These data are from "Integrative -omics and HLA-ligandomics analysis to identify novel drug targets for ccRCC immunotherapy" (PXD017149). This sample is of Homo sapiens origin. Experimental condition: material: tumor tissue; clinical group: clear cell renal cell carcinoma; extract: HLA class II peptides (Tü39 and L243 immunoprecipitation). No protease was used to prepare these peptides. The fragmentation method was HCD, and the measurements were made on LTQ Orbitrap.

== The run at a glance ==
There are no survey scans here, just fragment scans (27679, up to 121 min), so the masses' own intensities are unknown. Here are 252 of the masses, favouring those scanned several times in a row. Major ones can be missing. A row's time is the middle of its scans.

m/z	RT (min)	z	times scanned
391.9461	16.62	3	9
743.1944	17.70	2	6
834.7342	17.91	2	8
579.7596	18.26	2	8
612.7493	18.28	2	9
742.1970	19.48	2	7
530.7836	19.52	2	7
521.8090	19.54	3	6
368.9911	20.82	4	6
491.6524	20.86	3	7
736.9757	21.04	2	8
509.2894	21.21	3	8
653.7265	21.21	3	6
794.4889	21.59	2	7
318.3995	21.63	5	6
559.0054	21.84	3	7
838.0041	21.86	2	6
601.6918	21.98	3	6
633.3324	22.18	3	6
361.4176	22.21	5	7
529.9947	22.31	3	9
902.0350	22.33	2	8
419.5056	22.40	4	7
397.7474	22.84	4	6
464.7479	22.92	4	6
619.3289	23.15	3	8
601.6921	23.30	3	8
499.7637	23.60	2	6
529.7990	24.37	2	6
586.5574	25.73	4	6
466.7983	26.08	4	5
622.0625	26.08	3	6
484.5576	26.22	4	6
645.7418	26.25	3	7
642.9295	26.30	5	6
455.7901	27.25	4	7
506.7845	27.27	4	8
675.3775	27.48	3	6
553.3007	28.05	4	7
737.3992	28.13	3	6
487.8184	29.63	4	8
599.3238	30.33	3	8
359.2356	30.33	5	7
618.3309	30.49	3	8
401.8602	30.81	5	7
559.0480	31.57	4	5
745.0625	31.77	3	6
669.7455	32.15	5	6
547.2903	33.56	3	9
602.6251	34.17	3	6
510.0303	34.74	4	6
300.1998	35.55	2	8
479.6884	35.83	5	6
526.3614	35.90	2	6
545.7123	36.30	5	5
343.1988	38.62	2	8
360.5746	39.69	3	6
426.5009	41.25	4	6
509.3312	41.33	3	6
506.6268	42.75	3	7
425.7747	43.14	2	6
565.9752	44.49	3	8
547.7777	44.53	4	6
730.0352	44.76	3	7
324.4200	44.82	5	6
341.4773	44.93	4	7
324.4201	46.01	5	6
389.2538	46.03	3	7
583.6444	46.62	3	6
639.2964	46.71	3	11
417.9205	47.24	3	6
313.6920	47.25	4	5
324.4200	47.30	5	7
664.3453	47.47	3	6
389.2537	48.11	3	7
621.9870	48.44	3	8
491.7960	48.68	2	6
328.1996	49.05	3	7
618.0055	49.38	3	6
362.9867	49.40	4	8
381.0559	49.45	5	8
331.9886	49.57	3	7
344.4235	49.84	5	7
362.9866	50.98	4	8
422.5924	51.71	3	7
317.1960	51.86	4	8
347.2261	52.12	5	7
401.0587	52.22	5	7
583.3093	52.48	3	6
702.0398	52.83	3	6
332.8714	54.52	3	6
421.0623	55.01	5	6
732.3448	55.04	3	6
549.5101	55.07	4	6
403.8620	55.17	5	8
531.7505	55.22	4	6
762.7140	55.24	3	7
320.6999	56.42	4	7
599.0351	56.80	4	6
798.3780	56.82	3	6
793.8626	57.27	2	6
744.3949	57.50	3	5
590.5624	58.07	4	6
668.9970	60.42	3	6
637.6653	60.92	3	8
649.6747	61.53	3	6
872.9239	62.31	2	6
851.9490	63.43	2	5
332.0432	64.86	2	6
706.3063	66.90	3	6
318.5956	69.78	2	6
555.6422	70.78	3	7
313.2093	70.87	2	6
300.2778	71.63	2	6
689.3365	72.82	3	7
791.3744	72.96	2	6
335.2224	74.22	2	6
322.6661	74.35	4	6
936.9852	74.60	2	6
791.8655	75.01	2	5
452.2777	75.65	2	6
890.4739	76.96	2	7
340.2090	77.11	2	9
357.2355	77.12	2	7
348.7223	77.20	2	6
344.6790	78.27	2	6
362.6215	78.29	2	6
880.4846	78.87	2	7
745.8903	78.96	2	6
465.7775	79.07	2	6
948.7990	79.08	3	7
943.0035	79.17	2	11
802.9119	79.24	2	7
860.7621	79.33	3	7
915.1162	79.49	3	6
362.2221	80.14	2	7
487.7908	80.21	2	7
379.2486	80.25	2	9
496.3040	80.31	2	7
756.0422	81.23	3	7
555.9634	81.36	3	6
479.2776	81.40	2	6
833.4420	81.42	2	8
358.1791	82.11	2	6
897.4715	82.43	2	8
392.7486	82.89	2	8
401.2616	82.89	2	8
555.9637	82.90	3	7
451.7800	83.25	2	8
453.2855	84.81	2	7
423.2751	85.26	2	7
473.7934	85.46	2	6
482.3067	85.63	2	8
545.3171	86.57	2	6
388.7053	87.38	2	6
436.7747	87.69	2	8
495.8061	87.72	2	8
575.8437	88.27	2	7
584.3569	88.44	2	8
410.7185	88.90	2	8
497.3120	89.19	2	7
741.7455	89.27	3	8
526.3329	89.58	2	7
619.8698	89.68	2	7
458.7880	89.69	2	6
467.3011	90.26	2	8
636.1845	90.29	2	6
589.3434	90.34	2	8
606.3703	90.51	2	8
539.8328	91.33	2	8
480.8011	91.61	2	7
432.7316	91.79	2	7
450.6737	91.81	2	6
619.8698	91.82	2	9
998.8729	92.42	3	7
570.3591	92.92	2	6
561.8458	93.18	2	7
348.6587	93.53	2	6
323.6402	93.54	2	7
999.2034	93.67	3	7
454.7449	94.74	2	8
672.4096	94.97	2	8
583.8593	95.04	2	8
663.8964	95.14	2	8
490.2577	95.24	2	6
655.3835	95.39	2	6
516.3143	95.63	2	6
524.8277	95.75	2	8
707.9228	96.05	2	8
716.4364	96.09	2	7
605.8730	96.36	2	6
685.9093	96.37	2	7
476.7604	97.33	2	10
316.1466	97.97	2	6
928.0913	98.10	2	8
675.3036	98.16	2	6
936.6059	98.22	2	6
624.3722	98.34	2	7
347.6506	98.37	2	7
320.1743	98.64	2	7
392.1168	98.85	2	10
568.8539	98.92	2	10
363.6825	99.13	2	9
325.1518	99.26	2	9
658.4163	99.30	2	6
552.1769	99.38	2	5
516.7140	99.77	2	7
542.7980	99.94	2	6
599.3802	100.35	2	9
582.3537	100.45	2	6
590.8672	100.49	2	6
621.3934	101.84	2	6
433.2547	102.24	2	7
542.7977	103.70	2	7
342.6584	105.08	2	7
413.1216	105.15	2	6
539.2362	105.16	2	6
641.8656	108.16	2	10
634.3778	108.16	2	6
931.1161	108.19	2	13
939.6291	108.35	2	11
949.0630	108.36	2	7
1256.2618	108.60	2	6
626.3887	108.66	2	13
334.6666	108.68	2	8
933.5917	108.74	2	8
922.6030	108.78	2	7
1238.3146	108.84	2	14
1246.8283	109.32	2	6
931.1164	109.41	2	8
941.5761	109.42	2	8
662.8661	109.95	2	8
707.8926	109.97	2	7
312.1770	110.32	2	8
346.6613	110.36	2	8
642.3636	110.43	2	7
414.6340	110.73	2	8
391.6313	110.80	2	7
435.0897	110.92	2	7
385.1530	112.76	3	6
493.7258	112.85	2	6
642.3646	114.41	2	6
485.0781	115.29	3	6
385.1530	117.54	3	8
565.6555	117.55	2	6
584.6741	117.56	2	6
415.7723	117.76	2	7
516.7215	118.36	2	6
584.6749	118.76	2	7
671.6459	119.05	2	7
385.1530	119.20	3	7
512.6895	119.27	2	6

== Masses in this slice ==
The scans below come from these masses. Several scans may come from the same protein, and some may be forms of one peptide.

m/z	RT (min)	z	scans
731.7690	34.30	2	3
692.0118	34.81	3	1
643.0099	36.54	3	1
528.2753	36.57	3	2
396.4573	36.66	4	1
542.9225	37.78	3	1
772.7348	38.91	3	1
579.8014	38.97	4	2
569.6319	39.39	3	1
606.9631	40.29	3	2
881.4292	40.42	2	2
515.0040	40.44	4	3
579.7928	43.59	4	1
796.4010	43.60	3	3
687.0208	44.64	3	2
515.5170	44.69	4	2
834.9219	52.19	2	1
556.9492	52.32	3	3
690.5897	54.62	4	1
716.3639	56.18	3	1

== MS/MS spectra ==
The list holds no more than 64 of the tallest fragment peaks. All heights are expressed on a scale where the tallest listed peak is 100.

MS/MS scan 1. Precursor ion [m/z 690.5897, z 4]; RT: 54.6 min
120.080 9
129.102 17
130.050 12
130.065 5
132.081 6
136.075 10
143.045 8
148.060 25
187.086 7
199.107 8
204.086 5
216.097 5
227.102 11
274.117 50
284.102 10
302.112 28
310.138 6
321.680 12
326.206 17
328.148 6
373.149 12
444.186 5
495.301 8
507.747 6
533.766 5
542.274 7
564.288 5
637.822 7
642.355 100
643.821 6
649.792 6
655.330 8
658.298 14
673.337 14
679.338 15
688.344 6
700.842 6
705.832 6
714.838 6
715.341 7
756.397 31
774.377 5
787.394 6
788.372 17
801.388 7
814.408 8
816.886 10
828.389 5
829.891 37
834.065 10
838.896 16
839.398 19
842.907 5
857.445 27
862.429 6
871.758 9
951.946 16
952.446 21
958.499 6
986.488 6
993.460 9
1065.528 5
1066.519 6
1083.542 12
What it could be:
1. DWAAQEPHRHSIFTPETNPRAGLE, 99%
Protein: Plasminogen (PLG, P00747)
Peak annotations:
120.080,imm. F
130.050,y1-18
148.060,y1
199.107,internal TP
216.097,internal TN
227.102,internal EP
274.117,a2
284.102,b2-18
302.112,b2
310.138,internal TPE-18
321.680,y6^2+
328.148,internal TPE
373.149,b3
444.186,b4
495.301,internal PRAGL
542.274,y10^2+
642.355,y6
658.298,b11^2+
705.832,b12-18^2+
714.838,b12^2+
715.341,b12^2+ isotope
756.397,y7
788.372,b13^2+
829.891,b14-18^2+
838.896,b14^2+
839.398,b14^2+ isotope
857.445,y8
951.946,b16^2+
952.446,b16^2+ isotope
986.488,y9
993.460,b17-18^2+
1065.528,y10-18
1066.519,y10-17
1083.542,y10

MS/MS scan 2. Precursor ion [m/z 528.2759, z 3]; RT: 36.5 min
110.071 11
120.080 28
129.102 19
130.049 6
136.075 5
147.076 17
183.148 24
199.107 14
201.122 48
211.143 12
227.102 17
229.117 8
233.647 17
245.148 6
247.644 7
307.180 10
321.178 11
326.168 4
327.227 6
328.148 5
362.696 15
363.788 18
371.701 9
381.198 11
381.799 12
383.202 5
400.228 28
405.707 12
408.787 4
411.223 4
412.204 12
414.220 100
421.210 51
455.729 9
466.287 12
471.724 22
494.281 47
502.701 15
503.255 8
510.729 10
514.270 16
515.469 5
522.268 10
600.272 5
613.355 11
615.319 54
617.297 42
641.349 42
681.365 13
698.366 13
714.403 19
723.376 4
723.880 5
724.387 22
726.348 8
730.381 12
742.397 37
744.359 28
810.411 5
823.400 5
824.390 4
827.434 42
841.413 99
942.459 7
What it could be:
1. RHSIFTPETNPRAG, 99%
Protein: Plasminogen (PLG, P00747)
Peak annotations:
110.071,imm. H
120.080,imm. F
147.076,y2
199.107,internal TP
201.122,internal SI
227.102,internal PE
247.644,b4^2+
321.178,b5^2+
328.148,internal TPE
362.696,b6-18^2+
371.701,b6^2+
381.198,b3
383.202,y4-17
400.228,y4
411.223,b7-18^2+
412.204,y8-18^2+
421.210,y8^2+
466.287,a4
494.281,b4
514.270,y5
522.268,prec-18^3+
613.355,a5
615.319,y6
641.349,b5
714.403,a6
724.387,b6-18
726.348,y7-18
742.397,b6
744.359,y7
823.400,y8-18
824.390,y8-17
841.413,y8
942.459,y9

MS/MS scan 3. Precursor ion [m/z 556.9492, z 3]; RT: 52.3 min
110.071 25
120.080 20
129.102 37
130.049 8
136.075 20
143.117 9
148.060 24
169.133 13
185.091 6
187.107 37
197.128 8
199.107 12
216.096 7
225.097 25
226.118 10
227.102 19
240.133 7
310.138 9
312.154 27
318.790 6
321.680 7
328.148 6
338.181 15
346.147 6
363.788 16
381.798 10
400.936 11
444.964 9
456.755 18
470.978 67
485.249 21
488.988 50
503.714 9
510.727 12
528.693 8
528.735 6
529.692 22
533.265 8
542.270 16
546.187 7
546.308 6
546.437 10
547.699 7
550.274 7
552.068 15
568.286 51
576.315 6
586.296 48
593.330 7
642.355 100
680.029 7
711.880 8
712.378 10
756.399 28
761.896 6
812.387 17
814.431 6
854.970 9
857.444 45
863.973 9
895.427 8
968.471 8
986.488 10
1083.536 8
Compared with scan 1, this peptide measures about 1090.50 Da lighter. Shared peaks include that scan's y1, y6, y6^2+, y7, y8, y9, y10 and y10^2+.
What it could be:
1. HSIFTPETNPRAGLE, 99%
Protein: Plasminogen (PLG, P00747)
Peak annotations:
110.071,imm. H
120.080,imm. F
130.049,y1-18
148.060,y1
199.107,internal TP
216.096,internal TN
225.097,b2
227.102,internal PE
310.138,internal TPE-18
321.680,y6^2+
328.148,internal TPE
338.181,b3
485.249,b4
533.265,y10-18^2+
542.270,y10^2+
568.286,b5-18
586.296,b5
642.355,y6
756.399,y7
812.387,b7
857.444,y8
895.427,b8-18
968.471,y9-18
986.488,y9
1083.536,y10

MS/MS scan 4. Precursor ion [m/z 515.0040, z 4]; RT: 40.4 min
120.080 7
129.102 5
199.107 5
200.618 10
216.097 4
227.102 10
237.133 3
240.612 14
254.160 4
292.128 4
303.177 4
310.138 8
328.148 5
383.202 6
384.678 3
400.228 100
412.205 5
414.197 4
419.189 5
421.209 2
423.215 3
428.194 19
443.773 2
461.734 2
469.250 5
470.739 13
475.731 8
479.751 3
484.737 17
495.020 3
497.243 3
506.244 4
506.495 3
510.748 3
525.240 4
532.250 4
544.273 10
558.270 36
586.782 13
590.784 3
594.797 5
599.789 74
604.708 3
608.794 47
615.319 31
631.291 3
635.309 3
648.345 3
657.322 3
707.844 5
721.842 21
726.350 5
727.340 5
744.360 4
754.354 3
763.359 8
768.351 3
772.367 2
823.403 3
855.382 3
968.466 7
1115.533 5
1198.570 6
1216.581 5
Against scan 2, the neutral mass is about 474.18 Da heavier. Recurring here: scan 2's y4, y6, y7 and y8^2+. Shifted by that mass, divided by the ion's charge: scan 2's b3 to 855.382 (b7 here), b4 to 968.466 (b8 here), b4^2+ to 484.737 (b8^2+ here), b5 to 1115.533 (b9 here), b5^2+ to 558.270 (b9^2+ here).
What it could be:
1. (-17.03)-QEPHRHSIFTPETNPRAG, 99%
Protein: Plasminogen (PLG, P00747)
Peak annotations:
120.080,imm. F
199.107,internal TP
200.618,y4^2+
216.097,internal TN
227.102,internal EP
254.160,internal PR
303.177,y3
310.138,a3
328.148,internal TPE
383.202,y4-17
384.678,b6^2+
400.228,y4
412.205,y8-18^2+
419.189,b7-18^2+
421.209,y8^2+
428.194,b7^2+
469.250,internal TNPR
475.731,b8-18^2+
484.737,b8^2+
497.243,y5-17
510.748,prec-17^4+
558.270,b9^2+
599.789,b10-18^2+
608.794,b10^2+
615.319,y6
631.291,b5
657.322,b11^2+
721.842,b12^2+
726.350,y7-18
727.340,y7-17
744.360,y7
763.359,b13-18^2+
768.351,b6
772.367,b13^2+
823.403,y8-18
855.382,b7
968.466,b8
1115.533,b9
1198.570,b10-18
1216.581,b10

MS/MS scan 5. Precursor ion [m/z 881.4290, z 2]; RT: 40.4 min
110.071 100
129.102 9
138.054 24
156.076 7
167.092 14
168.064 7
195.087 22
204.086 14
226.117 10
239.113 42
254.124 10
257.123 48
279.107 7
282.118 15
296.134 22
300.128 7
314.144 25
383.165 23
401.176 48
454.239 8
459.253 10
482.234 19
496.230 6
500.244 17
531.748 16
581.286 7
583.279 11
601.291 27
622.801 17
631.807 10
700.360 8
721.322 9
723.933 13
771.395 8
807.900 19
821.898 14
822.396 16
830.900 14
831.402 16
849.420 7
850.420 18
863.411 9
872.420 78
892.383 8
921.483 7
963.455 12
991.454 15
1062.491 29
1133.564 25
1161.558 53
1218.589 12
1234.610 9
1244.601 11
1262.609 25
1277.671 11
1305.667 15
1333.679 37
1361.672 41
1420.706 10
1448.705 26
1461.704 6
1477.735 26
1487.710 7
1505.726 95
What it could be:
1. TGENYRGNVAVTVSGHT, 99%
Protein: Plasminogen (PLG, P00747)
Peak annotations:
110.071,imm. H
167.092,internal GH-28
195.087,internal GH
239.113,y2-18
257.123,y2
282.118,internal SGH
296.134,y3-18
314.144,y3
383.165,y4-18
401.176,y4
482.234,y5-18
496.230,b9^2+
500.244,y5
531.748,b10^2+
581.286,b11^2+
583.279,y6-18
601.291,y6
622.801,b12-18^2+
631.807,b12^2+
700.360,y7
721.322,b6
771.395,y8
821.898,b16^2+
822.396,y16-17^2+
830.900,y16^2+
831.402,y16^2+ isotope
872.420,prec-18^2+
892.383,b8
963.455,a9
991.454,b9
1062.491,b10
1133.564,a11
1161.558,b11
1234.610,a12
1244.601,b12-18
1262.609,b12
1333.679,a13
1361.672,b13
1420.706,a14
1448.705,b14
1477.735,a15
1487.710,b15-18
1505.726,b15

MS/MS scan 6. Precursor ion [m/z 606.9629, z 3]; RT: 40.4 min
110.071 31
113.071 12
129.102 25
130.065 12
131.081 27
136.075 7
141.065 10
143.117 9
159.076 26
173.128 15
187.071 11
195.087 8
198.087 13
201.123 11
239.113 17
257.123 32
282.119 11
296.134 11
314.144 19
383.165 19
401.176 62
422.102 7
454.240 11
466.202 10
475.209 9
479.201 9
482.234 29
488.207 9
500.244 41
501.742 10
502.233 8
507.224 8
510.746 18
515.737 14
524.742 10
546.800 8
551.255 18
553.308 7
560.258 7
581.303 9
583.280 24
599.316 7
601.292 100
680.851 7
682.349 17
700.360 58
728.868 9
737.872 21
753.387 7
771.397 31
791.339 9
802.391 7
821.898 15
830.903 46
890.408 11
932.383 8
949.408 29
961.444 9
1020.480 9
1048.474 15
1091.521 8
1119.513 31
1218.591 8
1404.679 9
Relative to scan 5, this peptide measures about 57.02 Da heavier. Recurring here: scan 5's y2, y3, y4, y5, y6, y7, y8 and y16^2+. Shifted by that mass, divided by the ion's charge: that scan's b8 to 949.408 (b9 here), b9 to 1048.474 (b10 here), b9^2+ to 524.742 (b10^2+ here), b10 to 1119.513 (b11 here), b10^2+ to 560.258 (b11^2+ here).
What it could be:
1. GTGENYRGNVAVTVSGHT, 99%
Protein: Plasminogen (PLG, P00747)
Peak annotations:
110.071,imm. H
131.081,a2
136.075,imm. Y
141.065,b2-18
159.076,b2
173.128,internal VT-28
187.071,internal GE
195.087,internal GH
198.087,b3-18
201.123,internal VT
239.113,y2-18
257.123,y2
282.119,internal SGH
296.134,y3-18
314.144,y3
383.165,y4-18
401.176,y4
466.202,b9-18^2+
475.209,b9^2+
482.234,y5-18
500.244,y5
515.737,b10-18^2+
524.742,b10^2+
551.255,b11-18^2+
560.258,b11^2+
583.280,y6-18
599.316,y12^2+
601.292,y6
680.851,y13^2+
682.349,y7-18
700.360,y7
728.868,y14-18^2+
737.872,y14^2+
753.387,y8-18
771.397,y8
802.391,y15^2+
821.898,y16-18^2+
830.903,y16^2+
932.383,b9-17
949.408,b9
1020.480,a10
1048.474,b10
1091.521,a11
1119.513,b11
1218.591,b12

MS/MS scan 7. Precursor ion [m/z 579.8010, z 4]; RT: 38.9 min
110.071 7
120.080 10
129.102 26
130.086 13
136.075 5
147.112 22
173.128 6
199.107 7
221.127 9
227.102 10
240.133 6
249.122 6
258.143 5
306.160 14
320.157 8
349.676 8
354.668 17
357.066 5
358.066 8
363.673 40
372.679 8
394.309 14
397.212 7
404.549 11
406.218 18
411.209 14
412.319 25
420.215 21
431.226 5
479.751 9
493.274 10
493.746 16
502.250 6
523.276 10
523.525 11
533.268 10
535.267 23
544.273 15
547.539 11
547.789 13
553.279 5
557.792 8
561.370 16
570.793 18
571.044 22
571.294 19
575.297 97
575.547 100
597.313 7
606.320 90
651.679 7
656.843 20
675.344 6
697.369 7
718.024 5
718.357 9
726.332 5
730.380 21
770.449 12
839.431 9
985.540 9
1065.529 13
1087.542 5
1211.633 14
What it could be:
1. EPHRHSIFTPETNPRAGLEK, 99%
Protein: Plasminogen (PLG, P00747)
Peak annotations:
110.071,imm. H
120.080,imm. F
129.102,y1-18
130.086,y1-17
147.112,y1
199.107,a2
221.127,internal FT-28
227.102,b2
249.122,internal FT
258.143,y2-18
320.157,b5-18^2+
363.673,b6-18^2+
372.679,b6^2+
404.549,y11^3+
420.215,b7-18^2+
431.226,internal HRH
493.274,y9^2+
493.746,b8-18^2+
502.250,b4-18
523.276,y18^4+
523.525,y18^4+ isotope
544.273,b9-18^2+
547.539,y19^4+
547.789,y19^4+ isotope
553.279,b9^2+
557.792,y10^2+
575.297,prec-18^4+
575.547,prec-17^4+
597.313,y11-18^2+
606.320,y11^2+
651.679,y17^3+
656.843,y12^2+
697.369,y18^3+
730.380,y13^2+
770.449,y7
839.431,b7-18
985.540,y9
1087.542,b9-18
1211.633,y11

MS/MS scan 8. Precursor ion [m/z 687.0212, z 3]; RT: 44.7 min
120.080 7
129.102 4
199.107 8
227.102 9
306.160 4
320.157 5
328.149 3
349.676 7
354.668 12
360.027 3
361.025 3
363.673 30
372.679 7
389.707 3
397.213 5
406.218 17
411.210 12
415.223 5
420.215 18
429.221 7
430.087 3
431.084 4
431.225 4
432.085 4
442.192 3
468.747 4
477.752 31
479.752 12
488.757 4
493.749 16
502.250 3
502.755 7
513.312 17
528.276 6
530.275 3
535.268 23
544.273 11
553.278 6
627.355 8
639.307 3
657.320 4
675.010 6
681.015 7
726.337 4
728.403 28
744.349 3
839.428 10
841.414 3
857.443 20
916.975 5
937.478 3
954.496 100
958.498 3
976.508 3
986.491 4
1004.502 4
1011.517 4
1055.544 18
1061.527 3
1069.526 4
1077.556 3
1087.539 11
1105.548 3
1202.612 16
Compared with scan 7, this peptide measures about 257.13 Da lighter. Recurring here: that scan's b2, b6^2+ and b9^2+. Moved by the same mass, divided by the ion's charge: that scan's y7 to 513.312 (y5 here), y9 to 728.403 (y7 here), y11 to 954.496 (y9 here), y11^2+ to 477.752 (y9^2+ here), y12^2+ to 528.276 (y10^2+ here).
What it could be:
1. EPHRHSIFTPETNPRAGL, 99%
Protein: Plasminogen (PLG, P00747)
Peak annotations:
120.080,imm. F
199.107,a2
227.102,b2
320.157,b5-18^2+
328.149,internal TPE
363.673,b6-18^2+
372.679,b6^2+
420.215,b7-18^2+
429.221,b7^2+
431.225,internal HRH
442.192,internal PETN
468.747,y9-18^2+
477.752,y9^2+
493.749,b8-18^2+
502.250,b4-18
502.755,b8^2+
513.312,y5
528.276,y10^2+
544.273,b9-18^2+
553.278,b9^2+
627.355,y6
639.307,b5-18
657.320,b5
681.015,prec-18^3+
726.337,b6-18
728.403,y7
744.349,b6
839.428,b7-18
916.975,y16^2+
937.478,y9-17
954.496,y9
976.508,a8
986.491,b8-18
1004.502,b8
1055.544,y10
1077.556,a9
1087.539,b9-18
1105.548,b9
1202.612,b10

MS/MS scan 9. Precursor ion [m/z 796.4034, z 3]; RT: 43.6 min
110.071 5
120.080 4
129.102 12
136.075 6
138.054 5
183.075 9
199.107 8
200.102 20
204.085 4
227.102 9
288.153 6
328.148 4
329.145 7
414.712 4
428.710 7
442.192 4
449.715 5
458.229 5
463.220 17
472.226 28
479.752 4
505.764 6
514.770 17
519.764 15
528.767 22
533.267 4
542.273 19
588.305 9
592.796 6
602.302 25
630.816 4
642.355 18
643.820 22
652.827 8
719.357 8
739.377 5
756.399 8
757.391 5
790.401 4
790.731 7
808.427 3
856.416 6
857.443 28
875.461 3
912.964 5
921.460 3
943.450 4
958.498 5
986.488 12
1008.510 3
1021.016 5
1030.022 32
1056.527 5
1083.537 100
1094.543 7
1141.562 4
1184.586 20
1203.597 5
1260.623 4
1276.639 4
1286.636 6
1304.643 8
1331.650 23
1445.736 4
Relative to scan 1, the neutral mass is about 372.14 Da lighter. The peaks in common include that scan's y6, y7, y8, y9, y10 and y10^2+. Shifted by that mass, divided by the ion's charge: that scan's b11^2+ to 472.226 (b8^2+ here), b12^2+ to 528.767 (b9^2+ here), b13^2+ to 602.302 (b10^2+ here), b14^2+ to 652.827 (b11^2+ here).
What it could be:
1. AQEPHRHSIFTPETNPRAGLE, 99%
Protein: Plasminogen (PLG, P00747)
Peak annotations:
110.071,imm. H
120.080,imm. F
183.075,b2-17
199.107,internal TP
200.102,b2
227.102,internal EP
328.148,internal TPE
329.145,b3
428.710,b7^2+
442.192,internal PETN
463.220,b8-18^2+
472.226,b8^2+
519.764,b9-18^2+
528.767,b9^2+
533.267,y10-18^2+
542.273,y10^2+
592.796,y11^2+
602.302,b10^2+
642.355,y6
643.820,b11-18^2+
652.827,b11^2+
719.357,b6
739.377,y7-17
756.399,y7
856.416,b7
857.443,y8
912.964,y16^2+
943.450,b8
986.488,y9
1021.016,y18-18^2+
1030.022,y18^2+
1056.527,b9
1083.537,y10
1094.543,y19^2+
1184.586,y11
1203.597,b10
1286.636,b11-18
1304.643,b11
1331.650,y12

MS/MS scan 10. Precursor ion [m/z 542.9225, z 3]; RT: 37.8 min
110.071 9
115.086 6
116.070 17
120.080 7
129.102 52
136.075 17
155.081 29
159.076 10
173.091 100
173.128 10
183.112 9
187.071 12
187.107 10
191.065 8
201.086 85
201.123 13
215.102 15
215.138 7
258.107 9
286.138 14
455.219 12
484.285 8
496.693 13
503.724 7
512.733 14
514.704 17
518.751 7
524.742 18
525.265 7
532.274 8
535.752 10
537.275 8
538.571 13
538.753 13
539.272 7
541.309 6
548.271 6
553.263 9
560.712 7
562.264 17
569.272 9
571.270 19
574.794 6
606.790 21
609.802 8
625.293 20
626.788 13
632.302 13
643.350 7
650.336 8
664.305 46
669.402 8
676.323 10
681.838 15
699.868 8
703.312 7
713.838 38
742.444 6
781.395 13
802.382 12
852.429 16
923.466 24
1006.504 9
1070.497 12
What it could be:
1. AEVDAAM(+15.99)AARPHSIDG, 99%
Protein: Heterogeneous nuclear ribonucleoproteins A2/B1 (HNRNPA2B1, P22626)
Peak annotations:
110.071,imm. H
159.076,internal DA-28
173.091,a2
173.128,internal SI-28
183.112,internal SI-18
187.071,internal DA
187.107,internal VD-28
191.065,y2
201.086,b2
201.123,internal SI
215.102,internal VD
258.107,internal DAA
286.138,y3-18
535.752,y10^2+
539.272,y11-64^2+
562.264,y11-18^2+
571.270,y11^2+
574.794,y12-64^2+
606.790,y12^2+
625.293,y6
632.302,y13-64^2+
664.305,y13^2+
681.838,y14-64^2+
713.838,y14^2+
781.395,y7
852.429,y8
923.466,y9
1006.504,y10-64
1070.497,y10

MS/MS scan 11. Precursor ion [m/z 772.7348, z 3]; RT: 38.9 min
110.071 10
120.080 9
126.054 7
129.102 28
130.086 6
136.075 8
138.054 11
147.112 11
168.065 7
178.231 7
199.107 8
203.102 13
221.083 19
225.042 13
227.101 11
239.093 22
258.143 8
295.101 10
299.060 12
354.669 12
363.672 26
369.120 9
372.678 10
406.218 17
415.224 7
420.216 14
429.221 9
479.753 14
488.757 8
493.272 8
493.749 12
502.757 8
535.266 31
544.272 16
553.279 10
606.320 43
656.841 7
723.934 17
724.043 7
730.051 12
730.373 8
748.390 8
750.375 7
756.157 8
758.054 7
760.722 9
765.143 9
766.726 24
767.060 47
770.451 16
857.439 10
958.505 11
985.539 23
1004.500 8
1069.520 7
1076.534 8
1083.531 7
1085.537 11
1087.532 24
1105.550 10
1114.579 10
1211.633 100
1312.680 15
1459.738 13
The same neutral mass as scan 7, in a different charge state and at about the same time. Recurring here: that scan's y1, y7, y9, y9^2+, y11, y11^2+, y12^2+ and y13^2+.
What it could be:
1. EPHRHSIFTPETNPRAGLEK, 90%
Protein: Plasminogen (PLG, P00747)
Peak annotations:
110.071,imm. H
120.080,imm. F
129.102,y1-18
130.086,y1-17
147.112,y1
199.107,a2
227.101,b2
258.143,y2-18
363.672,b6-18^2+
372.678,b6^2+
420.216,b7-18^2+
429.221,b7^2+
493.272,y9^2+
493.749,b8-18^2+
502.757,b8^2+
544.272,b9-18^2+
553.279,b9^2+
606.320,y11^2+
656.841,y12^2+
730.373,y13^2+
766.726,prec-18^3+
767.060,prec-17^3+
770.451,y7
857.439,b7
985.539,y9
1004.500,b8
1076.534,b19-18^2+
1085.537,b19^2+
1087.532,b9-18
1105.550,b9
1114.579,y10
1211.633,y11
1312.680,y12
1459.738,y13

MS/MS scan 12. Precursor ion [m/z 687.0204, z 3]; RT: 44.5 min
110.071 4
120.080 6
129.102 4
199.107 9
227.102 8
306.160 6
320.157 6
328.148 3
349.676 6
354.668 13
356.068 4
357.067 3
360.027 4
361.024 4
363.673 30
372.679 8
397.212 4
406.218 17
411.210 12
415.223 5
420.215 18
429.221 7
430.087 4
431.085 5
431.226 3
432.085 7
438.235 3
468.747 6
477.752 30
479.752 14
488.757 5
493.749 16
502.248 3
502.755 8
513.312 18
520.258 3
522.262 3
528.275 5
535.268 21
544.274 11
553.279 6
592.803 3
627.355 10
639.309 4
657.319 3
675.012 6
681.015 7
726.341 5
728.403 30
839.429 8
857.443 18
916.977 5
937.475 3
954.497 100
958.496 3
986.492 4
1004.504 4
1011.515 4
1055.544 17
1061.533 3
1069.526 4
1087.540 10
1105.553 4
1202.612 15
Same precursor as scan 8 and at about the same time. Recurring here: that scan's y5, y6, y7, y9, y9^2+, y10, y10^2+ and y16^2+.
What it could be:
1. EPHRHSIFTPETNPRAGL, 99%
Protein: Plasminogen (PLG, P00747)
Peak annotations:
110.071,imm. H
120.080,imm. F
199.107,a2
227.102,b2
320.157,b5-18^2+
328.148,internal TPE
363.673,b6-18^2+
372.679,b6^2+
420.215,b7-18^2+
429.221,b7^2+
431.226,internal HRH
468.747,y9-18^2+
477.752,y9^2+
493.749,b8-18^2+
502.248,b4-18
502.755,b8^2+
513.312,y5
520.258,b4
528.275,y10^2+
544.274,b9-18^2+
553.279,b9^2+
592.803,b10-18^2+
627.355,y6
639.309,b5-18
657.319,b5
681.015,prec-18^3+
726.341,b6-18
728.403,y7
839.429,b7-18
916.977,y16^2+
937.475,y9-17
954.497,y9
986.492,b8-18
1004.504,b8
1055.544,y10
1087.540,b9-18
1105.553,b9
1202.612,b10

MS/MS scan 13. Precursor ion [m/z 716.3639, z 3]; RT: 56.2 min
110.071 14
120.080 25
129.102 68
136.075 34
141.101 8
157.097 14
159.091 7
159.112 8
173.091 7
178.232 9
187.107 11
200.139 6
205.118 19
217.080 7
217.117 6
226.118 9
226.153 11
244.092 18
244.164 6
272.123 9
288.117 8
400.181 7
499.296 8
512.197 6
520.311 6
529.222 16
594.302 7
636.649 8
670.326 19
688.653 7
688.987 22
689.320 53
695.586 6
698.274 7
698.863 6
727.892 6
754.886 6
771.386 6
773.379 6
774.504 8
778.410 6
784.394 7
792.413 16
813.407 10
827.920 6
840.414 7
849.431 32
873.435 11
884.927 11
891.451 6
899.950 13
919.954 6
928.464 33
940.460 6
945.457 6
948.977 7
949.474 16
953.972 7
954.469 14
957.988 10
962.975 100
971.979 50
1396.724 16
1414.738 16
What it could be:
1. GVDQEPKGIFRINENTGSVS, 99%
Protein: Cadherin-13 (CDH13, P55290)
Peak annotations:
120.080,imm. F
129.102,a2
157.097,b2
187.107,y2-18
205.118,y2
226.153,internal PK
244.092,internal DQ
272.123,b3
400.181,b4
512.197,b5-17
529.222,b5
727.892,b13^2+
792.413,b14^2+
849.431,b15^2+
899.950,b16^2+
919.954,b17-17^2+
928.464,b17^2+
962.975,b18-18^2+
971.979,b18^2+

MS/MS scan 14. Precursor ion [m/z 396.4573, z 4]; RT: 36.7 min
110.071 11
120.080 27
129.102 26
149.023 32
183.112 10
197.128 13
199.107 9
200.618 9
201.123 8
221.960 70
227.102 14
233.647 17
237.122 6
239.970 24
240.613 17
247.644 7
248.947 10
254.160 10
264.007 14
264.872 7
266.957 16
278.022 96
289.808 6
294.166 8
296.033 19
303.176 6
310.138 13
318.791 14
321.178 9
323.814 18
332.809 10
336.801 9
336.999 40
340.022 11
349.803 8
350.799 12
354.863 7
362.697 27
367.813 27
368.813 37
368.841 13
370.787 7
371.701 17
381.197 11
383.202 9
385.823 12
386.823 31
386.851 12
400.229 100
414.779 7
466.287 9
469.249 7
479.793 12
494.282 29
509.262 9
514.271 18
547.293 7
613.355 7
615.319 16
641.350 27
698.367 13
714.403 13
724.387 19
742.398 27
The same neutral mass as scan 2, at another charge and at about the same time. Recurring here: that scan's b4^2+, b5, b5^2+, b6, b6^2+, y4, y5 and y6.
What it could be:
1. RHSIFTPETNPRAG, 99%
Protein: Plasminogen (PLG, P00747)
Peak annotations:
110.071,imm. H
120.080,imm. F
200.618,y4^2+
247.644,b4^2+
294.166,b2
303.176,y3
321.178,b5^2+
362.697,b6-18^2+
371.701,b6^2+
381.197,b3
383.202,y4-17
400.229,y4
466.287,a4
469.249,internal TNPR
494.282,b4
514.271,y5
613.355,a5
615.319,y6
641.350,b5
714.403,a6
724.387,b6-18
742.398,b6

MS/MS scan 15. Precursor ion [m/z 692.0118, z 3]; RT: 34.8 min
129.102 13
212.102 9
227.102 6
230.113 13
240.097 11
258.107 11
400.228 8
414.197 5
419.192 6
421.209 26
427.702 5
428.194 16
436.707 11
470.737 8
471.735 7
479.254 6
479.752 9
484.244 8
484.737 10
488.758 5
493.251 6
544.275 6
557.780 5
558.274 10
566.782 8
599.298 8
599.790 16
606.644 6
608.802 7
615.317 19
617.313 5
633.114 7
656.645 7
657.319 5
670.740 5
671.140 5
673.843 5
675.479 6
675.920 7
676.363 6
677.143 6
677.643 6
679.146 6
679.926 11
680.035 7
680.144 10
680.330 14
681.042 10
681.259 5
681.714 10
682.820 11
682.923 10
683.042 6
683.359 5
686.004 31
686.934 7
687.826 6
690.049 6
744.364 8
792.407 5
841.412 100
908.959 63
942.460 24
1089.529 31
Against scan 4, the neutral mass is about 17.03 Da heavier. The peaks in common include that scan's y4, y6, y7 and y8^2+. Shifted by that mass, divided by the ion's charge: that scan's b7^2+ to 436.707, b8^2+ to 493.251, b9^2+ to 566.782, b10^2+ to 617.313.
What it could be:
1. QEPHRHSIFTPETNPRAG, 90%
Protein: Plasminogen (PLG, P00747)
Peak annotations:
212.102,internal NP
227.102,internal EP
230.113,a2
240.097,b2-18
258.107,b2
400.228,y4
421.209,y8^2+
427.702,b7-18^2+
428.194,b7-17^2+
436.707,b7^2+
471.735,y9^2+
484.244,b8-18^2+
484.737,b8-17^2+
493.251,b8^2+
557.780,b9-18^2+
558.274,b9-17^2+
566.782,b9^2+
608.802,b10-17^2+
615.317,y6
617.313,b10^2+
657.319,b11-17^2+
686.004,prec-18^3+
744.364,y7
841.412,y8
908.959,y16^2+
942.460,y9
1089.529,y10

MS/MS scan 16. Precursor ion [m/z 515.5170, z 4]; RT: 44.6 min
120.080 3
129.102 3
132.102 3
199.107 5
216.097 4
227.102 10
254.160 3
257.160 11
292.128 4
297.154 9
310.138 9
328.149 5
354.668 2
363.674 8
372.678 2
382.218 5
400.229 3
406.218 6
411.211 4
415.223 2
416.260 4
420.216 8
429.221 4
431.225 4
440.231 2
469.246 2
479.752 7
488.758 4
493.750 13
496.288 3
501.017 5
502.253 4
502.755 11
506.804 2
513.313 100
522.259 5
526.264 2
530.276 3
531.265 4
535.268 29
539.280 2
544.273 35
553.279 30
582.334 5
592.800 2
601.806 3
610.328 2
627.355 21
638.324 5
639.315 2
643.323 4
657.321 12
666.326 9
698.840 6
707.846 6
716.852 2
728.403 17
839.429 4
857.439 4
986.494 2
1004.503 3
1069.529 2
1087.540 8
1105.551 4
Same neutral mass as scan 12, in a different charge state and at about the same time. Shared peaks include scan 12's b7^2+, b8, b8^2+, b9, b9^2+, y5, y6 and y7.
What it could be:
1. EPHRHSIFTPETNPRAGL, 99%
Protein: Plasminogen (PLG, P00747)
Peak annotations:
120.080,imm. F
132.102,y1
199.107,a2
216.097,internal TN
227.102,b2
254.160,internal PR
257.160,y5^2+
310.138,internal TPE-18
328.149,internal TPE
363.674,b6-18^2+
372.678,b6^2+
382.218,internal PRAG
416.260,y4
420.216,b7-18^2+
429.221,b7^2+
431.225,internal HRH
493.750,b8-18^2+
496.288,y5-17
502.253,b4-18
502.755,b8^2+
513.313,y5
544.273,b9-18^2+
553.279,b9^2+
592.800,b10-18^2+
601.806,b10^2+
610.328,y6-17
627.355,y6
639.315,b5-18
643.323,b17^3+
657.321,b5
666.326,b11^2+
707.846,b12-18^2+
716.852,b12^2+
728.403,y7
839.429,b7-18
857.439,b7
986.494,b8-18
1004.503,b8
1087.540,b9-18
1105.551,b9

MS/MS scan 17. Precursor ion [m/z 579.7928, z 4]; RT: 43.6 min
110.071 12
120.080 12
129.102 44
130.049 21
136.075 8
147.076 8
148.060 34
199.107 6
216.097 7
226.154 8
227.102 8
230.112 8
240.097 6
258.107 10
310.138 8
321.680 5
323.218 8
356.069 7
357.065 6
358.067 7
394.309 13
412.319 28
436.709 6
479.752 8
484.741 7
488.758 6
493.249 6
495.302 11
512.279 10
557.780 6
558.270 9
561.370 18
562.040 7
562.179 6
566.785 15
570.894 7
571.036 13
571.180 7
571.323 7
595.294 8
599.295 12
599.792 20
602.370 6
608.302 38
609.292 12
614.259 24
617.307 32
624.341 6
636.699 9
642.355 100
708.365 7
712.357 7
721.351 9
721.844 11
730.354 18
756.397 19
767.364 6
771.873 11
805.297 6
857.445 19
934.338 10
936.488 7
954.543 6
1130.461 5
Compared with scan 9, this peptide measures about 71.05 Da lighter. Recurring here: that scan's y6, y7 and y8. Shifted by that mass, divided by the ion's charge: that scan's b8^2+ to 436.709 (b7^2+ here), b9^2+ to 493.249 (b8^2+ here), b10^2+ to 566.785 (b9^2+ here), b11^2+ to 617.307 (b10^2+ here).
What it could be:
1. QEPHRHSIFTPETNPRAGLE, 90%
Protein: Plasminogen (PLG, P00747)
Peak annotations:
110.071,imm. H
120.080,imm. F
130.049,y1-18
148.060,y1
199.107,internal TP
216.097,internal TN
227.102,internal EP
230.112,a2
240.097,b2-18
258.107,b2
321.680,y6^2+
436.709,b7^2+
484.741,b8-17^2+
493.249,b8^2+
495.302,internal PRAGL
557.780,b9-18^2+
558.270,b9-17^2+
566.785,b9^2+
608.302,b10-18^2+
617.307,b10^2+
624.341,y6-18
642.355,y6
721.351,b12-18^2+
721.844,b12-17^2+
730.354,b12^2+
756.397,y7
767.364,b6-18
771.873,b13-18^2+
857.445,y8

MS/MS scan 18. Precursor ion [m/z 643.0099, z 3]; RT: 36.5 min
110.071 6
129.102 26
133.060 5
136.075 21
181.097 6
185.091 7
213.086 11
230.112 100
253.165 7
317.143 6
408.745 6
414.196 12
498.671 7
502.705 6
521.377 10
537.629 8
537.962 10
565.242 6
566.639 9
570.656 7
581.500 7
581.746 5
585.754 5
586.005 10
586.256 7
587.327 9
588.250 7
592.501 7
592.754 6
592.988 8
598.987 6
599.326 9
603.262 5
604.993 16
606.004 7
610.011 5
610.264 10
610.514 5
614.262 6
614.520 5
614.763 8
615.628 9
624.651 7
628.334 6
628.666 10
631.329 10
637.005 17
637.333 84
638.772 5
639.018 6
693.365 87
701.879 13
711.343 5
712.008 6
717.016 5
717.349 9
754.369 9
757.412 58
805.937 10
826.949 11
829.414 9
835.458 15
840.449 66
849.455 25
What it could be:
1. LRYNIRQQTPDKPSPN, 99%
Protein: Cadherin-13 (CDH13, P55290)
Peak annotations:
133.060,y1
136.075,imm. Y
185.091,internal PS
213.086,y2-17
230.112,y2
253.165,b2-17
317.143,y3
408.745,b6^2+
414.196,y4
587.327,b9^2+
637.005,prec-18^3+
637.333,prec-17^3+
693.365,b11^2+
754.369,y7
757.412,b12^2+
805.937,b13^2+
829.414,y14^2+
840.449,b14-18^2+
849.455,b14^2+

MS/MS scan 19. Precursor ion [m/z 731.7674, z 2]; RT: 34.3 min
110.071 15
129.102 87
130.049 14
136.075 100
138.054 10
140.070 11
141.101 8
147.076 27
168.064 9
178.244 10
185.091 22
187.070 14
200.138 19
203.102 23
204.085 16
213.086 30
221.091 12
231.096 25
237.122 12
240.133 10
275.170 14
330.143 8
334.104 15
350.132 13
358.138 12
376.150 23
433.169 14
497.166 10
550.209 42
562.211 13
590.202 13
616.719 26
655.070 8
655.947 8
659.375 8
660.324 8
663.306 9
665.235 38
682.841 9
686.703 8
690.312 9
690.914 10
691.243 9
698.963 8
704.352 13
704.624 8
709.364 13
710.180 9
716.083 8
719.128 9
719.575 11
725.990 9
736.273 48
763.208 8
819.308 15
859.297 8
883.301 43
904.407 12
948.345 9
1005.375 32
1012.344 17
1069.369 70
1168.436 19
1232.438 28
What it could be: unidentified

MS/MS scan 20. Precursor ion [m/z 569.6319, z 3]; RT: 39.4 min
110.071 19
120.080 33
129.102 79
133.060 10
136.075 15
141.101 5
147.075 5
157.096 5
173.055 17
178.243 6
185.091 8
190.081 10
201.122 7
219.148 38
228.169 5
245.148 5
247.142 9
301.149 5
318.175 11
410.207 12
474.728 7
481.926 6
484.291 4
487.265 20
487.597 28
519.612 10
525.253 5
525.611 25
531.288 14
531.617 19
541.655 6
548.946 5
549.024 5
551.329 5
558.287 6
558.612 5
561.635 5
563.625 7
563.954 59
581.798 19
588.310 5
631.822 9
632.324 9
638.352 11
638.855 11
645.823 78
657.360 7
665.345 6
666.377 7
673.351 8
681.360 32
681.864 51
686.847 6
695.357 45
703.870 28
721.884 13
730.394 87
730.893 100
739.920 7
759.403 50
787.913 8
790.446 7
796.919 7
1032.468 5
What it could be:
1. DLYRRDETIQVKGN, 99%
Protein: Platelet-derived growth factor D (PDGFD, Q9GZP0)
Peak annotations:
133.060,y1
136.075,imm. Y
173.055,y2-17
190.081,y2
201.122,a2
228.169,internal VK
301.149,y3-17
318.175,y3
410.207,b6^2+
474.728,b7^2+
525.253,b8^2+
531.288,y13^3+
531.617,y13^3+ isotope
563.625,prec-18^3+
563.954,prec-17^3+
581.798,b9^2+
645.823,b10^2+
686.847,b11-17^2+
695.357,b11^2+
759.403,b12^2+
787.913,b13^2+
1032.468,b8-17

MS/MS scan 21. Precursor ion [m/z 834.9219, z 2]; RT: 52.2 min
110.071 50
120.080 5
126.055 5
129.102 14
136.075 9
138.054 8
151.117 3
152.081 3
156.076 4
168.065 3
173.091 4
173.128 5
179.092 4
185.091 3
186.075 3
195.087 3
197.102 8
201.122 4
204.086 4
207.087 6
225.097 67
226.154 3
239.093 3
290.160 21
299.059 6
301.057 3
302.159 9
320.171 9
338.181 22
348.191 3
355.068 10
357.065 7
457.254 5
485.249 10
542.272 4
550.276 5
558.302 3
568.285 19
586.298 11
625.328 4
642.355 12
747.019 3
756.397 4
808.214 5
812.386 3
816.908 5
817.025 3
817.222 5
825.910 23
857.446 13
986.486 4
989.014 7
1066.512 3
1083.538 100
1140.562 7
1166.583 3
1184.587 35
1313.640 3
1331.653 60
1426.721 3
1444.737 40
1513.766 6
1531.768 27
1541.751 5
Same neutral mass as scan 3, in a different charge state and at about the same time. Shared peaks include that scan's b5, b7, y6, y7, y8, y9, y10 and y10^2+.
What it could be:
1. HSIFTPETNPRAGLE, 99%
Protein: Plasminogen (PLG, P00747)
Peak annotations:
110.071,imm. H
120.080,imm. F
173.128,internal SI-28
197.102,a2
201.122,internal SI
207.087,b2-18
225.097,b2
320.171,b3-18
338.181,b3
348.191,internal SIF
457.254,a4
485.249,b4
542.272,y10^2+
558.302,a5
568.285,b5-18
586.298,b5
625.328,y6-17
642.355,y6
756.397,y7
812.386,b7
825.910,prec-18^2+
857.446,y8
986.486,y9
1066.512,y10-17
1083.538,y10
1166.583,y11-18
1184.587,y11
1313.640,y12-18
1331.653,y12
1426.721,y13-18
1444.737,y13
1513.766,y14-18
1531.768,y14

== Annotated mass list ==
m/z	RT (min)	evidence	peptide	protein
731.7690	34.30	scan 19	no label	-
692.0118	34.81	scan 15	QEPHRHSIFTPETNPRAG	PLG
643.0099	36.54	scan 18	LRYNIRQQTPDKPSPN	CDH13
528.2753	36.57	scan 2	RHSIFTPETNPRAG	PLG
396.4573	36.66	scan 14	RHSIFTPETNPRAG	PLG
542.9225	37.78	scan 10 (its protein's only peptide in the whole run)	AEVDAAM(+15.99)AARPHSIDG	HNRNPA2B1 (rests on one peptide)
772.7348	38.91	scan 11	EPHRHSIFTPETNPRAGLEK	PLG
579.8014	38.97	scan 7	EPHRHSIFTPETNPRAGLEK	PLG
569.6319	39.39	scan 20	DLYRRDETIQVKGN	PDGFD
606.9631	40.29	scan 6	GTGENYRGNVAVTVSGHT	PLG
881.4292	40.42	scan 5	TGENYRGNVAVTVSGHT	PLG
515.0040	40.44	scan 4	(-17.03)-QEPHRHSIFTPETNPRAG	PLG
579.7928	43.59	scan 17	QEPHRHSIFTPETNPRAGLE	PLG
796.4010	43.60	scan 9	AQEPHRHSIFTPETNPRAGLE	PLG
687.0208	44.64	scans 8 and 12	EPHRHSIFTPETNPRAGL	PLG
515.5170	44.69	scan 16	EPHRHSIFTPETNPRAGL	PLG
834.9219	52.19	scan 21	HSIFTPETNPRAGLE	PLG
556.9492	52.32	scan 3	HSIFTPETNPRAGLE	PLG
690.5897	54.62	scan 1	DWAAQEPHRHSIFTPETNPRAGLE	PLG
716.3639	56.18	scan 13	GVDQEPKGIFRINENTGSVS	CDH13

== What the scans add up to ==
- Scans 1, 2, 3, 4, 5, 6, 7, 8, 9, 11, 12, 14, 15, 16, 17 and 21: 10 peptides of Plasminogen (PLG, P00747). These scans cover residues 278-295 and 504-528 of its 810 residues.
- Scans 13 and 18: 2 peptides of Cadherin-13 (CDH13, P55290). These scans cover residues 179-198 and 282-297 of its 713 residues.